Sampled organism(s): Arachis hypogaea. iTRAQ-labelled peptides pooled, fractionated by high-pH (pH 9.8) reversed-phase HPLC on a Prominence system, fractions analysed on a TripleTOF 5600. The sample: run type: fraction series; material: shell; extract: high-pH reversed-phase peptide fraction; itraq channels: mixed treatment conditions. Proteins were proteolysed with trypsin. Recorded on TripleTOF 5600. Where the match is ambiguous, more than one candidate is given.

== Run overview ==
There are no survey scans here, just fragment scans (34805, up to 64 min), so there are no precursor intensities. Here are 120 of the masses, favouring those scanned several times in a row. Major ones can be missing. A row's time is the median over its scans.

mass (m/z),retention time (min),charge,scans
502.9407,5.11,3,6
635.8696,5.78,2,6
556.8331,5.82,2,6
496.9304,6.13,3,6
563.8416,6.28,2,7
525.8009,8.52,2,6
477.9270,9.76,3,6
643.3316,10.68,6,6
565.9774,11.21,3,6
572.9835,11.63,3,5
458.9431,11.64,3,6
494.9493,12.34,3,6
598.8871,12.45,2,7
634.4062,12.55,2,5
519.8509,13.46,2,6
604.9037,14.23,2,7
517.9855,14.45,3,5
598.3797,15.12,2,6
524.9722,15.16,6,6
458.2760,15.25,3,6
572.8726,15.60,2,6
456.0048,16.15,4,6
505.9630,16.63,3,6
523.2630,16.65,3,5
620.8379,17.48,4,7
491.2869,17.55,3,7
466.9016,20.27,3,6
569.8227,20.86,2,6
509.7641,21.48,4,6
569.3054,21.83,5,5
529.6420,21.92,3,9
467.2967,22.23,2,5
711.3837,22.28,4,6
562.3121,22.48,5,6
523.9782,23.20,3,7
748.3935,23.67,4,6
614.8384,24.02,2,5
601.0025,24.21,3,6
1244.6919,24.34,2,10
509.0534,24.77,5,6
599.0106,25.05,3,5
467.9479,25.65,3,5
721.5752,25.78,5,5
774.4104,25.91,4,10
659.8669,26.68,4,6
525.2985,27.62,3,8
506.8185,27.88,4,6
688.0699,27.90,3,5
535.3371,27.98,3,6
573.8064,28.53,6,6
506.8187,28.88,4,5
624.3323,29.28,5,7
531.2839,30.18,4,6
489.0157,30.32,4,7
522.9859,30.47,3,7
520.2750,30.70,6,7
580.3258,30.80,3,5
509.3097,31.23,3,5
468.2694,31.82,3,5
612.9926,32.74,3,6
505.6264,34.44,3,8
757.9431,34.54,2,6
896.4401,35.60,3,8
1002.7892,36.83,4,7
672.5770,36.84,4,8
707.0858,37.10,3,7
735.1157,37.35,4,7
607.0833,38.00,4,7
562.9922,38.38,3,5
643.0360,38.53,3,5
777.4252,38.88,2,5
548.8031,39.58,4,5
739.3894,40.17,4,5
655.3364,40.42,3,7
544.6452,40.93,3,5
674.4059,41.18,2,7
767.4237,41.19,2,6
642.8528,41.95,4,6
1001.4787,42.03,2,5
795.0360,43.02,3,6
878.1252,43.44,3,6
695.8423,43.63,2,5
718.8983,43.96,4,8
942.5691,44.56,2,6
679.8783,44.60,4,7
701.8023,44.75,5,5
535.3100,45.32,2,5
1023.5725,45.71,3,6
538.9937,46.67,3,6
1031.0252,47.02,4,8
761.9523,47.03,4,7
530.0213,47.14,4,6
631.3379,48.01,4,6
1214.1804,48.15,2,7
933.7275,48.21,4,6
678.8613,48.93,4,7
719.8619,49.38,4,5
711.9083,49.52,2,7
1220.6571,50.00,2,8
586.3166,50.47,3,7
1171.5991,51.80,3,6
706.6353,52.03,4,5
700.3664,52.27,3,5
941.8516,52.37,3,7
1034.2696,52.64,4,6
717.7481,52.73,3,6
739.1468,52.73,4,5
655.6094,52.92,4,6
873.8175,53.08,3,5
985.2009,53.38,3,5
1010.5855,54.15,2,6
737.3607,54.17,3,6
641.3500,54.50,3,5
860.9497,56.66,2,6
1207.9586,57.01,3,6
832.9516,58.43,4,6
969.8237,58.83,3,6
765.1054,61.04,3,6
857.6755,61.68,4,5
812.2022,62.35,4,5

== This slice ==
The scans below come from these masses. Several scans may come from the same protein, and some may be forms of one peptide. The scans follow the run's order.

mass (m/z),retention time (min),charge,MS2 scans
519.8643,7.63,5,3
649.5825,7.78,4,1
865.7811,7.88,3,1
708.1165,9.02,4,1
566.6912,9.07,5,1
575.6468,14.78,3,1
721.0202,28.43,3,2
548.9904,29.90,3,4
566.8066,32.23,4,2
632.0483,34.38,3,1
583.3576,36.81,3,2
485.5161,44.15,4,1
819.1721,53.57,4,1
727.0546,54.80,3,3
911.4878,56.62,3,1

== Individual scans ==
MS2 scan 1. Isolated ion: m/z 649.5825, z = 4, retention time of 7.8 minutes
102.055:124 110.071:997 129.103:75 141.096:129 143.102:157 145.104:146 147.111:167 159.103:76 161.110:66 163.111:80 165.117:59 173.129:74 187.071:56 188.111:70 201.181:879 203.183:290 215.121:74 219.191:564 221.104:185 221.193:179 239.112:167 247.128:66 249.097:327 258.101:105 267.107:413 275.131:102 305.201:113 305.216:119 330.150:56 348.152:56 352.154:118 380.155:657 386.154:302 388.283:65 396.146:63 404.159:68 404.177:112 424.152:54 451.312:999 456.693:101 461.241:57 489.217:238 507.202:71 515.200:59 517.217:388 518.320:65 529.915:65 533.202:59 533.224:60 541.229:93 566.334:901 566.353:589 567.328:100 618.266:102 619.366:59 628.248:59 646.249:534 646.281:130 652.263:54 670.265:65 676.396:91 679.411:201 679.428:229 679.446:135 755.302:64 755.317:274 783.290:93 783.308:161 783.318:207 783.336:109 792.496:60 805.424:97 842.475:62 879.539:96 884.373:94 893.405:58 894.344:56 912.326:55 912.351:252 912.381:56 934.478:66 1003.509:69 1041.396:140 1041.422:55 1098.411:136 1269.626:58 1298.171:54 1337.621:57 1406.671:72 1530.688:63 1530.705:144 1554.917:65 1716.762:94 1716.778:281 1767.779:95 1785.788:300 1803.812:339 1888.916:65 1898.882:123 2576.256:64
Fragment assignments: 451.312 y1 +K[iTRAQ8plex]; 566.353 y2 +D; 679.428 y3 +L; 792.496 y4 +L; 879.539 y5 +S; 1554.917 y9; 842.475 y10^2 +E; 380.155 b3 +[Acetyl]-AEH; 517.217 b4 +H; 646.249 b5 +E; 783.318 b6 +H; 912.351 b7 +E; 1041.396 b8 +E; 1098.411 b9 +G; 1530.705 b10 +K[iTRAQ8plex]; 529.915 b11^3 +G; 1716.778 b12 +E; 1803.812 b13 +S; 628.248 b5-18; 894.344 b7-18; 1785.788 b13-18; 893.405 b13-18^2; 1898.882 b14-18; 352.154 a3; 489.217 a4; 755.317 a6; 396.146 internal EHE; 533.202 internal EHHE; 619.366 internal EGK[iTRAQ8plex]; 102.055 E immonium; 110.071 H immonium
Peptide: [Acetyl]-AEHHEHEEGK[iTRAQ8plex]GESLLDK[iTRAQ8plex]
Est. probability: 99%

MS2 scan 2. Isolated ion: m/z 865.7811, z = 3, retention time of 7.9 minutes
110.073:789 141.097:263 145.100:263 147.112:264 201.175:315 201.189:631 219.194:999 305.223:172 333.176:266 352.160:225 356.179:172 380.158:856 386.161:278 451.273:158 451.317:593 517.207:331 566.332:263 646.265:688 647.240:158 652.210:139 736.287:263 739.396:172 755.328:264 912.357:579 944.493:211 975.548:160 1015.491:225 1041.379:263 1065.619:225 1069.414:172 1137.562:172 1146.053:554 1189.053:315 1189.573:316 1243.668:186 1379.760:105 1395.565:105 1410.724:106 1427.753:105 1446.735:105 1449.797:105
Same neutral mass as scan 1, in a different charge state and at about the same time. Recurring here: scan 1's b3, b4, b5, b7 and y1.
Fragment assignments: 451.317 y1 +K[iTRAQ8plex]; 1065.619 y7; 975.548 y12^2; 739.396 y14^3 +HE; 380.158 b3 +[Acetyl]-AEH; 517.207 b4 +H; 646.265 b5 +E; 912.357 b7 +HE; 1015.491 b15^2; 352.160 a3; 110.073 H immonium
Peptide: [Acetyl]-AEHHEHEEGK[iTRAQ8plex]GESLLDK[iTRAQ8plex]
Est. probability: 90%

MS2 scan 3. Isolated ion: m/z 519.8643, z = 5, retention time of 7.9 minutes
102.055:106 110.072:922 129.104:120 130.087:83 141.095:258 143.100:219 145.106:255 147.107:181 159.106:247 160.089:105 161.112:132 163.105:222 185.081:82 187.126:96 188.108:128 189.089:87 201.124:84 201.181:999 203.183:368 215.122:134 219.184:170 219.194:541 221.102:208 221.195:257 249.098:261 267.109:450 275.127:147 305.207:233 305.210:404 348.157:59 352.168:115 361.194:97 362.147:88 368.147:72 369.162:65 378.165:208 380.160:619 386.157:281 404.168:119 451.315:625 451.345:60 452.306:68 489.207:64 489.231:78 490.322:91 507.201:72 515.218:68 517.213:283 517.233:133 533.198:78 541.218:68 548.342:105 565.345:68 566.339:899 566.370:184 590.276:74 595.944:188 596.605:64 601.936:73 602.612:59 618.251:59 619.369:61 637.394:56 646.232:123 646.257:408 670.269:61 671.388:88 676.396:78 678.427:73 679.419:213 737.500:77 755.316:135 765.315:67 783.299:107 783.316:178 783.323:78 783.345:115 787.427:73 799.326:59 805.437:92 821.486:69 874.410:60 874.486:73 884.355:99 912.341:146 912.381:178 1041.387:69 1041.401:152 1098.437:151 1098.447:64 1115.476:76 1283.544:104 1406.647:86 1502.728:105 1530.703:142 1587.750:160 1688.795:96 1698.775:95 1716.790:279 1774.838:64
Same neutral mass as scan 1, at another charge and at about the same time. Shared peaks include scan 1's b5, b6, b8, b10, b12, y1, y2 and y3.
Fragment assignments: 451.315 y1 +K[iTRAQ8plex]; 566.339 y2 +D; 679.419 y3 +L; 380.160 b3 +[Acetyl]-AEH; 517.213 b4 +H; 646.257 b5 +E; 783.316 b6 +H; 1041.401 b8 +EE; 1098.437 b9 +G; 1530.703 b10 +K[iTRAQ8plex]; 1587.750 b11 +G; 1716.790 b12 +E; 601.936 b13^3 +S; 548.342 y2-18; 362.147 b3-18; 765.315 b6-18; 1698.775 b12-18; 352.168 a3; 755.316 a6; 1502.728 a10; 1688.795 a12; 386.157 internal EHH-18; 404.168 internal EHH; 619.369 internal EGK[iTRAQ8plex]; 676.396 internal EGK[iTRAQ8plex]G; 102.055 E immonium; 110.072 H immonium; 305.210 whole tag
Peptide: [Acetyl]-AEHHEHEEGK[iTRAQ8plex]GESLLDK[iTRAQ8plex]
Est. probability: 99%

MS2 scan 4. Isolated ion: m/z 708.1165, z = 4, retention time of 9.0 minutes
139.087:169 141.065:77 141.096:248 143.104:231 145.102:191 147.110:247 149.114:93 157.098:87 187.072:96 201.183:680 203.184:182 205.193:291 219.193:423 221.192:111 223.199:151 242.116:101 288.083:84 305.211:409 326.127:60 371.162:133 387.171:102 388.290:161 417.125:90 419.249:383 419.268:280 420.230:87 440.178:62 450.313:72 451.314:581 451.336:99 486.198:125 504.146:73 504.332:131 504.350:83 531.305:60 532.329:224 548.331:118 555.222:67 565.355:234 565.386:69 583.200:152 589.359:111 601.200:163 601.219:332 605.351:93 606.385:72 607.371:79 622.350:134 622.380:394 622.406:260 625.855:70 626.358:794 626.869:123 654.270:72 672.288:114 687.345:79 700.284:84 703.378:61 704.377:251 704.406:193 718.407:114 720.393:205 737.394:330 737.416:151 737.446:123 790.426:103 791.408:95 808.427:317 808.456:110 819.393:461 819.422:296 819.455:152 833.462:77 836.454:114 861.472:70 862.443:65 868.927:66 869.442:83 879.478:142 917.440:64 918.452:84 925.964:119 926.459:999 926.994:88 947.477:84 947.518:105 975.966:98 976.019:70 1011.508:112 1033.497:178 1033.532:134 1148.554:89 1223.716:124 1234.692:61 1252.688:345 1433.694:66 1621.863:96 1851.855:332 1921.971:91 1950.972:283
Fragment assignments: 451.314 y1 +K[iTRAQ8plex]; 565.355 y2 +N; 622.380 y3 +G; 737.416 y4 +D; 808.456 y5 +A; 879.478 y6 +A; 419.249 b1 +[iTRAQ8plex]-N; 532.329 b2 +L; 589.359 b3 +G; 704.377 b4 +D; 819.422 b5 +D; 626.358 b6^2 +K[iTRAQ8plex]; 718.407 b8^2 +PS; 1621.863 b10 +GE; 926.459 b12^2 +DD; 1950.972 b13 +V; 1011.508 b14^2 +A; 548.331 y2-17; 605.351 y3-17; 720.393 y4-17; 790.426 y5-18; 791.408 y5-17; 861.472 y6-18; 862.443 y6-17; 1234.692 b6-17; 917.440 b12-18^2; 504.350 a2; 288.083 internal GDD; 417.125 internal GEDD; 305.211 whole tag
Peptide: [iTRAQ8plex]-NLGDDK[iTRAQ8plex]PSGEDDVAADGNK[iTRAQ8plex]
Est. probability: 99%

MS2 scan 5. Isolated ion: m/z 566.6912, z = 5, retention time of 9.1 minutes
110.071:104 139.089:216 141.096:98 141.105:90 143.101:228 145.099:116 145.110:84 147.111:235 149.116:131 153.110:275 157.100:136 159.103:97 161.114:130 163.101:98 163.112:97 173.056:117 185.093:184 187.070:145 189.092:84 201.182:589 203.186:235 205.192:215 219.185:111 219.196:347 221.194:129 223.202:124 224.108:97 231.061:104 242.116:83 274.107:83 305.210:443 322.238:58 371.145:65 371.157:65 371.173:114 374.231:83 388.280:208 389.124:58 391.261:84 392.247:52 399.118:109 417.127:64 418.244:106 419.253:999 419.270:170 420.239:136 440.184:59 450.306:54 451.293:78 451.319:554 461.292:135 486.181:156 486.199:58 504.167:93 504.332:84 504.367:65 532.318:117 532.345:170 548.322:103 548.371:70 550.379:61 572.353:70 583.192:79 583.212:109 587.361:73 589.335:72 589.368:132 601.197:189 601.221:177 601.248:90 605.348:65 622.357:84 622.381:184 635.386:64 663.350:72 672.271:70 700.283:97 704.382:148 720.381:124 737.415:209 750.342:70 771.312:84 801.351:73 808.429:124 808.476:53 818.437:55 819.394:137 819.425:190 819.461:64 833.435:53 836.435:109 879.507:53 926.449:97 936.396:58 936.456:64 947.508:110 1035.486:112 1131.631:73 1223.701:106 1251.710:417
The same neutral mass as scan 4, in a different charge state and at about the same time. The peaks in common include that scan's b1, b3, b4, b5, b12^2, y1, y3 and y4.
Fragment assignments: 451.319 y1 +K[iTRAQ8plex]; 622.381 y3 +GN; 737.415 y4 +D; 419.253 b1 +[iTRAQ8plex]-N; 532.345 b2 +L; 589.368 b3 +G; 704.382 b4 +D; 819.425 b5 +D; 1251.710 b6 +K[iTRAQ8plex]; 926.449 b12^2; 605.348 y3-17; 720.381 y4-17; 391.261 a1; 242.116 internal PSG; 371.157 internal PSGE; 417.127 internal GEDD; 486.181 internal PSGED; 305.210 whole tag
Peptide: [iTRAQ8plex]-NLGDDK[iTRAQ8plex]PSGEDDVAADGNK[iTRAQ8plex]
Est. probability: 99%

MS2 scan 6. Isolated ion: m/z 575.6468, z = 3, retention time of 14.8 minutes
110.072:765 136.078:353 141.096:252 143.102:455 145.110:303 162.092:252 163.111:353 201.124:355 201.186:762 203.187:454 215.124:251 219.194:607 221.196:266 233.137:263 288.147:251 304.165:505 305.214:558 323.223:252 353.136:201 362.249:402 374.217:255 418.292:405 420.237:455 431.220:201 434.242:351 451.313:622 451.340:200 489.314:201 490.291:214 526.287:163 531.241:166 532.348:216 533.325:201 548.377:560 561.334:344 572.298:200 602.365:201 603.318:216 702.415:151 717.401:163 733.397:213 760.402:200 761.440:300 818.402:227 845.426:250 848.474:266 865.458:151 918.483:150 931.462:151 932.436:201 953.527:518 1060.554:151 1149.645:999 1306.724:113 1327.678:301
Fragment assignments: none made
Peptide: unidentified

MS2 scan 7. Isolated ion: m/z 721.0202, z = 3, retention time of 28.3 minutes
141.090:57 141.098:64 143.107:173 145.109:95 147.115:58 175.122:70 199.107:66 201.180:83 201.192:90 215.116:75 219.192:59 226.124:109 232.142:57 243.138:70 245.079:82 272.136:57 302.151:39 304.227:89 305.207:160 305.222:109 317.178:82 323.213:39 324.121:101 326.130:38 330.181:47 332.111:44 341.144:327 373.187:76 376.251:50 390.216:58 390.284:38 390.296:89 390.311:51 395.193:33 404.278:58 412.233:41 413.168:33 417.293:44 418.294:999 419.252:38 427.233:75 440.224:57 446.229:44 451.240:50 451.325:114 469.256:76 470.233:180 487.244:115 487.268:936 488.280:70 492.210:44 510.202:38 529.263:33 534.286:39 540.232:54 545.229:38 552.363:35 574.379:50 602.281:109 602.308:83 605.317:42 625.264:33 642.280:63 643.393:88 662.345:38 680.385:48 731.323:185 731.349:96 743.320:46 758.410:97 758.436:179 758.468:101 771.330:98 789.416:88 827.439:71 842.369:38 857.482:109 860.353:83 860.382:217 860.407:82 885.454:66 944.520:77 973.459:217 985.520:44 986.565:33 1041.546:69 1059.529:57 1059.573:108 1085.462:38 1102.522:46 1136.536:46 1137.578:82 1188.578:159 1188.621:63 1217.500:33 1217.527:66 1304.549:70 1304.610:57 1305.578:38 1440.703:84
Fragment assignments: 175.122 y1 +R; 232.142 y2 +G; 390.216 y4 +TG; 487.268 y5 +P; 602.281 y6 +D; 731.323 y7 +E; 860.382 y8 +E; 973.459 y9 +I; 1102.522 y10 +E; 1217.527 y11 +D; 1304.549 y12 +S; 418.294 b1 +[iTRAQ8plex]-L; 758.436 b4 +PQD; 944.520 b6 +VS; 1059.573 b7 +D; 1188.621 b8 +E; 215.116 y2-17; 272.136 y3-17; 373.187 y4-17; 469.256 y5-18; 470.233 y5-17; 842.369 y8-18; 1085.462 y10-17; 1041.546 b7-18; 390.296 a1; 199.107 internal PT; 245.079 internal DE; 332.111 internal SDE; 341.144 internal PQD; 642.280 internal PQDVSD
Peptide: [iTRAQ8plex]-LPQDVSDEIEEDPTGGR
Est. probability: 99%

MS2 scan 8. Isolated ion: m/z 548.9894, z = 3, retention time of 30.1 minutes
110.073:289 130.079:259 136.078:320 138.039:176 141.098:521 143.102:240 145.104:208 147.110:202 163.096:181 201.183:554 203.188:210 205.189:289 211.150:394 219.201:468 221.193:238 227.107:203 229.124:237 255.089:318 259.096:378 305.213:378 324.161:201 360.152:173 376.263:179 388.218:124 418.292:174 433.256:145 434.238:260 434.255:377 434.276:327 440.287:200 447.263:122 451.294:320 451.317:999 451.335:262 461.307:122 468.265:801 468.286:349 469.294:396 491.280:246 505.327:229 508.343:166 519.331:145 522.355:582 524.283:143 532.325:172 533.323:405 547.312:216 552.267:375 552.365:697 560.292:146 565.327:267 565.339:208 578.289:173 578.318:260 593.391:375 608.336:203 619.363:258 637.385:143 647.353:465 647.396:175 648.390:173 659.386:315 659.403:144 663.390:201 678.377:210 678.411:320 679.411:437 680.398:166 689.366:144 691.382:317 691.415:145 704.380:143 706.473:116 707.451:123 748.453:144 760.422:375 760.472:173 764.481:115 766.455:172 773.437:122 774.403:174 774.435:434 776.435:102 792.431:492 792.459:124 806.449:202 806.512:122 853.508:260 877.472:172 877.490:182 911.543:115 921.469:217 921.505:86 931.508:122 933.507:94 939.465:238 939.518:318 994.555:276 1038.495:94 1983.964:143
Fragment assignments: 451.317 y1 +K[iTRAQ8plex]; 522.355 y2 +A; 593.391 y3 +A; 706.473 y4 +L; 434.255 b1 +[iTRAQ8plex]-E; 491.280 b2 +G; 578.318 b3 +S; 691.382 b4 +L; 792.431 b5 +T; 939.518 b6 +F; 505.327 y2-17; 469.294 y6-17^2; 560.292 b3-18; 774.435 b5-18; 921.505 b6-18; 305.213 whole tag
Peptide: [iTRAQ8plex]-EGSLTFLAAK[iTRAQ8plex]
Est. probability: 99%

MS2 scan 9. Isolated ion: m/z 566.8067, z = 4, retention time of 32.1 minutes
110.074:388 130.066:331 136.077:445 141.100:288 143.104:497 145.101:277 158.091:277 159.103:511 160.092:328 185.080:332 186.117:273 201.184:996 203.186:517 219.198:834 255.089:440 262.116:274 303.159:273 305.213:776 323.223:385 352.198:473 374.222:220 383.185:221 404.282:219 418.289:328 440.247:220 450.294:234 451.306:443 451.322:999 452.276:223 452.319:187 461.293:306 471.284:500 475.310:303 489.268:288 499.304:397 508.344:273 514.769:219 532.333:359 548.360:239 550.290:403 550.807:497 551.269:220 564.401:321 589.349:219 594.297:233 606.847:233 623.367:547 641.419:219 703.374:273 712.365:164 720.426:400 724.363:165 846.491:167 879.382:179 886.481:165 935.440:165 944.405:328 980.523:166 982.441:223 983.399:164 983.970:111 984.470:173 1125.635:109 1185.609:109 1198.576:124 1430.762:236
Fragment assignments: 451.322 y1 +K[iTRAQ8plex]; 508.344 y2 +G; 623.367 y3 +D; 720.426 y4 +P; 703.374 b4; 352.198 b4^2; 514.769 b7^2 +PIN[Deamidated]; 550.290 b8^2 +A; 606.847 b9^2 +L; 1430.762 b11 +AF; 110.074 H immonium; 305.213 whole tag
Peptide: [iTRAQ8plex]-GHFGPIN[Deamidated]ALAFNPDGK[iTRAQ8plex]
Est. probability: 90%

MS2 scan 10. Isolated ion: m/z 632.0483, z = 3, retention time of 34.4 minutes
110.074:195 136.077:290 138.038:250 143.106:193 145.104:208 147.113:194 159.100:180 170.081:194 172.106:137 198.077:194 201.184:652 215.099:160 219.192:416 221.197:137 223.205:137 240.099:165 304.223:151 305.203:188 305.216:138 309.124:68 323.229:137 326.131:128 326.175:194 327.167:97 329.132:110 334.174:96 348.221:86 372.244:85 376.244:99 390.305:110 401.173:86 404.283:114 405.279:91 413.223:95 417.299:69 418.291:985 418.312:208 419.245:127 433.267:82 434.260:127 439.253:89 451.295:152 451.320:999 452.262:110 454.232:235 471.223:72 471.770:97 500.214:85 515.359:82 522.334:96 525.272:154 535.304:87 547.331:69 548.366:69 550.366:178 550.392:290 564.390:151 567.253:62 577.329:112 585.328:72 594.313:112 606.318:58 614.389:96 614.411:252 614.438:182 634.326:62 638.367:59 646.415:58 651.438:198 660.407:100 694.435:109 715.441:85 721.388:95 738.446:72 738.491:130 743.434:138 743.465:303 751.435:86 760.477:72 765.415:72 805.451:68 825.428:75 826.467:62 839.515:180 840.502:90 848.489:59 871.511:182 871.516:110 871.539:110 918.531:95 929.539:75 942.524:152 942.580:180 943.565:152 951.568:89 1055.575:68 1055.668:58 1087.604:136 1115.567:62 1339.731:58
Fragment assignments: 451.320 y1 +K[iTRAQ8plex]; 550.392 y2 +V; 651.438 y3 +T; 839.515 y5 +TS; 418.291 b1 +[iTRAQ8plex]-L; 515.359 b2 +P; 614.411 b3 +V; 743.465 b4 +E; 871.516 b5 +Q; 390.305 a1; 326.175 internal PVE; 454.232 internal PVEQ; 525.272 internal PVEQA; 305.216 whole tag
Peptide: [iTRAQ8plex]-LPVEQAITSTVK[iTRAQ8plex]
Est. probability: 98%

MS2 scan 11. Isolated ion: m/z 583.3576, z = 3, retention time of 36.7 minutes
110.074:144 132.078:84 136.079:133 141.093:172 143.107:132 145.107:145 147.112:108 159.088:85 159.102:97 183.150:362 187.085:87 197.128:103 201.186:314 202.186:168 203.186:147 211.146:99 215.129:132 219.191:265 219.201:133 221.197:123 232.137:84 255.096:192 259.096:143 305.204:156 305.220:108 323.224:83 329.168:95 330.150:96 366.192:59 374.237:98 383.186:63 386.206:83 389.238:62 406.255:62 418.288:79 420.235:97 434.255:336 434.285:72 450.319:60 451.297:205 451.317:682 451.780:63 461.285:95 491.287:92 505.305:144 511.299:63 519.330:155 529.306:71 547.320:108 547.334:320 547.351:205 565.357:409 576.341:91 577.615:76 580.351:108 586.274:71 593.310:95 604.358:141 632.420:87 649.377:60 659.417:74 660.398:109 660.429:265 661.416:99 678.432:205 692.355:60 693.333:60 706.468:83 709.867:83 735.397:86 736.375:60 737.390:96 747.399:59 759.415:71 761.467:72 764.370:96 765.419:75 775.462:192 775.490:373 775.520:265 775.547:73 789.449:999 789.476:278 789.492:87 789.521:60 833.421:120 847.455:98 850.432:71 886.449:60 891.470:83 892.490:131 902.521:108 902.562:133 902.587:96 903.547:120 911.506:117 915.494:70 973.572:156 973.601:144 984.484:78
Fragment assignments: 451.317 y1 +K[iTRAQ8plex]; 565.357 y2 +N; 678.432 y3 +I; 775.490 y4 +P; 434.255 b1 +[iTRAQ8plex]-E; 547.334 b2 +L; 660.429 b3 +L; 789.476 b4 +E; 902.562 b5 +L; 973.601 b6 +A; 434.285 y1-17; 547.351 y2-18; 661.416 y3-17; 406.255 a1; 632.420 a3; 761.467 a4
Peptide: [iTRAQ8plex]-ELLELAPINK[iTRAQ8plex]
Est. probability: 99%

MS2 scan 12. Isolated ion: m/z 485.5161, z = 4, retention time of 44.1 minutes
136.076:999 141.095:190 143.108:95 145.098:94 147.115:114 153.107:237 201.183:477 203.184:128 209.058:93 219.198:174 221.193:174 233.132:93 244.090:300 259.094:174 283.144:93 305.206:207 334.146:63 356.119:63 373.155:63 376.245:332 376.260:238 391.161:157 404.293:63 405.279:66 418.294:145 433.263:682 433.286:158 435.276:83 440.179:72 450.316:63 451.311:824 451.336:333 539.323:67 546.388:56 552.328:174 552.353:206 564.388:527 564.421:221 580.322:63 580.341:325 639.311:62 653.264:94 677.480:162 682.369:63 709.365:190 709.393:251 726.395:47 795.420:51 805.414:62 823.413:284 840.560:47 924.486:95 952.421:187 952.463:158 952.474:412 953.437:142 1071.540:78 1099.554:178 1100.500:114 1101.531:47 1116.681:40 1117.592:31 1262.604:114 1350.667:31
Fragment assignments: 451.311 y1 +K[iTRAQ8plex]; 677.480 y3 +LL; 840.560 y4 +Y; 1116.681 y6 +EF; 376.245 b1 +[iTRAQ8plex]-A; 433.263 b2 +G; 580.341 b3 +F; 709.393 b4 +E; 823.413 b5 +N; 952.463 b6 +E; 1099.554 b7 +F; 1262.604 b8 +Y; 546.388 y2-18; 805.414 b5-18; 405.279 a2; 552.353 a3; 1071.540 a7; 244.090 internal EN; 391.161 internal FEN; 440.179 internal EFY; 136.076 Y immonium
Peptide: [iTRAQ8plex]-AGFENEFYLLK[iTRAQ8plex]
Est. probability: 99%

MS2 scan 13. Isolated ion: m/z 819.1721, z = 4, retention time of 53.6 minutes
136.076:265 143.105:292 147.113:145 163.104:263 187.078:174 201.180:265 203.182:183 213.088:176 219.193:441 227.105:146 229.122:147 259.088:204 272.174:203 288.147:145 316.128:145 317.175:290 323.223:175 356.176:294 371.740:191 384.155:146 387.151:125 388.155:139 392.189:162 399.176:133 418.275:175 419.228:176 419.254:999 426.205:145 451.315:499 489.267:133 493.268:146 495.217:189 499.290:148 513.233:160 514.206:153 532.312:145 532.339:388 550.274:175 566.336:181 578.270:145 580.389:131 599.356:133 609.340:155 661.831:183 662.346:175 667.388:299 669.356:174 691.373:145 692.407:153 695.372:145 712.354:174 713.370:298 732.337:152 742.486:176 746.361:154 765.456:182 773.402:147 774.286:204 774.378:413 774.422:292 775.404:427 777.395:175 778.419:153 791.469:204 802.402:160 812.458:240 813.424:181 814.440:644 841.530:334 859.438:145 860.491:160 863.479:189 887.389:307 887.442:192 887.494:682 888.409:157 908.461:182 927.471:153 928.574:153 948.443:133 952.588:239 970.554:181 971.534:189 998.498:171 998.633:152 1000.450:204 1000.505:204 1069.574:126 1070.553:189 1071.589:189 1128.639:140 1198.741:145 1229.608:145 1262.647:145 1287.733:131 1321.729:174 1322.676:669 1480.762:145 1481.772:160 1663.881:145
Fragment assignments: 451.315 y1 +K[iTRAQ8plex]; 695.372 y9^2; 773.402 y10^2 +R; 742.486 b5; 1262.647 b9; 908.461 y5-17; 998.498 b14-18^2; 136.076 Y immonium
Peptide: [iTRAQ8plex]-AIGVPEFDEYFRREHVVDEETK[iTRAQ8plex]
Est. probability: 40%

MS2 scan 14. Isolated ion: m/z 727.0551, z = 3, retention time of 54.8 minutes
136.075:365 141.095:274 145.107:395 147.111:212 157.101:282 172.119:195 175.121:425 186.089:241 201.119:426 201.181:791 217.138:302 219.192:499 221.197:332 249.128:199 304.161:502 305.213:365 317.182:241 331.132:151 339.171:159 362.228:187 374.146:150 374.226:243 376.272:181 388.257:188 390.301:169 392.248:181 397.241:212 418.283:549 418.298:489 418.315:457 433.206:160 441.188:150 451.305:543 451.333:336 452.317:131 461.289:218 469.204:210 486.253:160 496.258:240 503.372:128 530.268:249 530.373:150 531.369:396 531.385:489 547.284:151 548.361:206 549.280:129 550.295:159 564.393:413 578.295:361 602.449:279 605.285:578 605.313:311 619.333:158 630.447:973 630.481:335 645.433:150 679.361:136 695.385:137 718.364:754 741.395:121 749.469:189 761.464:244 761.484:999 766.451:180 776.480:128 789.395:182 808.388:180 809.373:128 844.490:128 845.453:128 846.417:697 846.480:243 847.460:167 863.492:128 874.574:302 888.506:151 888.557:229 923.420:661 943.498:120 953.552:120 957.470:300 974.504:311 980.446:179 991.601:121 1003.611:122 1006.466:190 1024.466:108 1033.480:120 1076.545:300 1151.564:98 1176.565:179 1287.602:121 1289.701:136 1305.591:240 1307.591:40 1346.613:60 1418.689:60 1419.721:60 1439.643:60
Fragment assignments: 175.121 y1 +R; 304.161 y2 +E; 433.206 y3 +E; 605.285 y5 +TA; 718.364 y6 +L; 789.395 y7 +A; 846.417 y8 +G; 974.504 y9 +Q; 1176.565 y11 +SD; 1305.591 y12 +E; 1418.689 y13 +I; 418.298 b1 +[iTRAQ8plex]-L; 531.385 b2 +L; 630.447 b3 +V; 761.484 b4 +M; 874.574 b5 +I; 1003.611 b6 +E; 957.470 y9-17; 1287.602 y12-18; 390.301 a1; 602.449 a3; 305.213 whole tag
Peptide: [iTRAQ8plex]-LLVMIESDQGALTAEER
Est. probability: 99%

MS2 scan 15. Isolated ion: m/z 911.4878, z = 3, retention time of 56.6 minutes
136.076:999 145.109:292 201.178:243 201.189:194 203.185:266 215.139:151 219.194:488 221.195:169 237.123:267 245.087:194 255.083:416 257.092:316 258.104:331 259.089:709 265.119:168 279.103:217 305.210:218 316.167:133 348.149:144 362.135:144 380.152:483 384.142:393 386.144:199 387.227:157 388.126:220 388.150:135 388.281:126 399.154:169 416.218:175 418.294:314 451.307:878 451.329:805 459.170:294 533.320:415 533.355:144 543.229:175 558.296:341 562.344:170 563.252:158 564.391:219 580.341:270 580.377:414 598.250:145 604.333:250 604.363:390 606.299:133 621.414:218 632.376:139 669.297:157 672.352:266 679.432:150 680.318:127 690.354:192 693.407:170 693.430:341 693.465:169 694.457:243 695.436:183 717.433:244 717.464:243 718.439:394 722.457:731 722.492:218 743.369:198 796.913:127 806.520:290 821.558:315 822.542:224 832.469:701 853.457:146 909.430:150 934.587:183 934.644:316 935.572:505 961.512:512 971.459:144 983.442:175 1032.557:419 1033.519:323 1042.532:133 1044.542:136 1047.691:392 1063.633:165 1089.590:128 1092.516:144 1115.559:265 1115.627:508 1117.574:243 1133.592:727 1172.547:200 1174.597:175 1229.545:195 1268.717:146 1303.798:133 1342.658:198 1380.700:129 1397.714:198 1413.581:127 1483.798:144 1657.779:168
Fragment assignments: 679.432 y3 +DIK[iTRAQ8plex]; 533.320 b2 +[iTRAQ8plex]-Q[Deamidated]V; 604.363 b3 +A; 717.433 b4 +I; 832.469 b5 +N[Deamidated]; 961.512 b6 +E; 1032.557 b7 +A; 305.210 whole tag
Peptide: [iTRAQ8plex]-Q[Deamidated]VAIN[Deamidated]EAAMAVVAMNFSDIK[iTRAQ8plex]
Est. probability: 30%

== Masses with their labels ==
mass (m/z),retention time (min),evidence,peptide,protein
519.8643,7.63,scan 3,[Acetyl]-AEHHEHEEGK[iTRAQ8plex]GESLLDK[iTRAQ8plex],Reticulon-like protein (A0A445DU07)
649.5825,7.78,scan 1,[Acetyl]-AEHHEHEEGK[iTRAQ8plex]GESLLDK[iTRAQ8plex],Reticulon-like protein (A0A445DU07)
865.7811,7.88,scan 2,[Acetyl]-AEHHEHEEGK[iTRAQ8plex]GESLLDK[iTRAQ8plex],Reticulon-like protein (A0A445DU07)
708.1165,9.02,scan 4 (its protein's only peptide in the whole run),[iTRAQ8plex]-NLGDDK[iTRAQ8plex]PSGEDDVAADGNK[iTRAQ8plex],Hyaluronan/mRNA-binding protein domain-containing protein (A0A444XTS4) (rests on one peptide)
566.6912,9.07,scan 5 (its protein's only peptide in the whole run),[iTRAQ8plex]-NLGDDK[iTRAQ8plex]PSGEDDVAADGNK[iTRAQ8plex],Hyaluronan/mRNA-binding protein domain-containing protein (A0A444XTS4) (rests on one peptide)
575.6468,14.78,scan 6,no label,-
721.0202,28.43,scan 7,[iTRAQ8plex]-LPQDVSDEIEEDPTGGR,Splicing factor 3B subunit (A0A445BDU9)
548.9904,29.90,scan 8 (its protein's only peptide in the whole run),[iTRAQ8plex]-EGSLTFLAAK[iTRAQ8plex],Aspartic proteinase (A0A444YJE1) (rests on one peptide)
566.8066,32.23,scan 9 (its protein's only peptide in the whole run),[iTRAQ8plex]-GHFGPIN[Deamidated]ALAFNPDGK[iTRAQ8plex],Eukaryotic translation initiation factor 3 subunit I (A0A444ZSN4) (rests on one peptide)
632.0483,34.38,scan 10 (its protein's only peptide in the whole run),[iTRAQ8plex]-LPVEQAITSTVK[iTRAQ8plex],Uncharacterized protein (A0A445EXA4) (rests on one peptide)
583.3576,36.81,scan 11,[iTRAQ8plex]-ELLELAPINK[iTRAQ8plex],GS catalytic domain-containing protein (A0A445E722)
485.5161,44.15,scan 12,[iTRAQ8plex]-AGFENEFYLLK[iTRAQ8plex],GS catalytic domain-containing protein (A0A445E722)
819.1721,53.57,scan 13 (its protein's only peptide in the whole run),[iTRAQ8plex]-AIGVPEFDEYFRREHVVDEETK[iTRAQ8plex] (only a guess),"adenylate dimethylallyltransferase (ADP/ATP-dependent) (A0A445E623), if the peptide is right (rests on one peptide)"
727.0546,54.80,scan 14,[iTRAQ8plex]-LLVMIESDQGALTAEER,Splicing factor 3B subunit (A0A445BDU9)
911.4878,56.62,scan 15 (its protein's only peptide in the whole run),[iTRAQ8plex]-Q[Deamidated]VAIN[Deamidated]EAAMAVVAMNFSDIK[iTRAQ8plex] (only a guess),"ATPase AAA-type core domain-containing protein (A0A445B4K8), if the peptide is right (rests on one peptide)"

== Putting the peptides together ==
- Scans 7 and 14: 2 peptides of Splicing factor 3B subunit (Ahy_A09g041801, A0A445BDU9). These scans cover residues 791-807 and 1056-1072 of its 1214 residues.
- Scans 11 and 12: 2 peptides of GS catalytic domain-containing protein (Ahy_A02g005534, A0A445E722). These scans cover residues 299-308 and 516-526 of its 828 residues.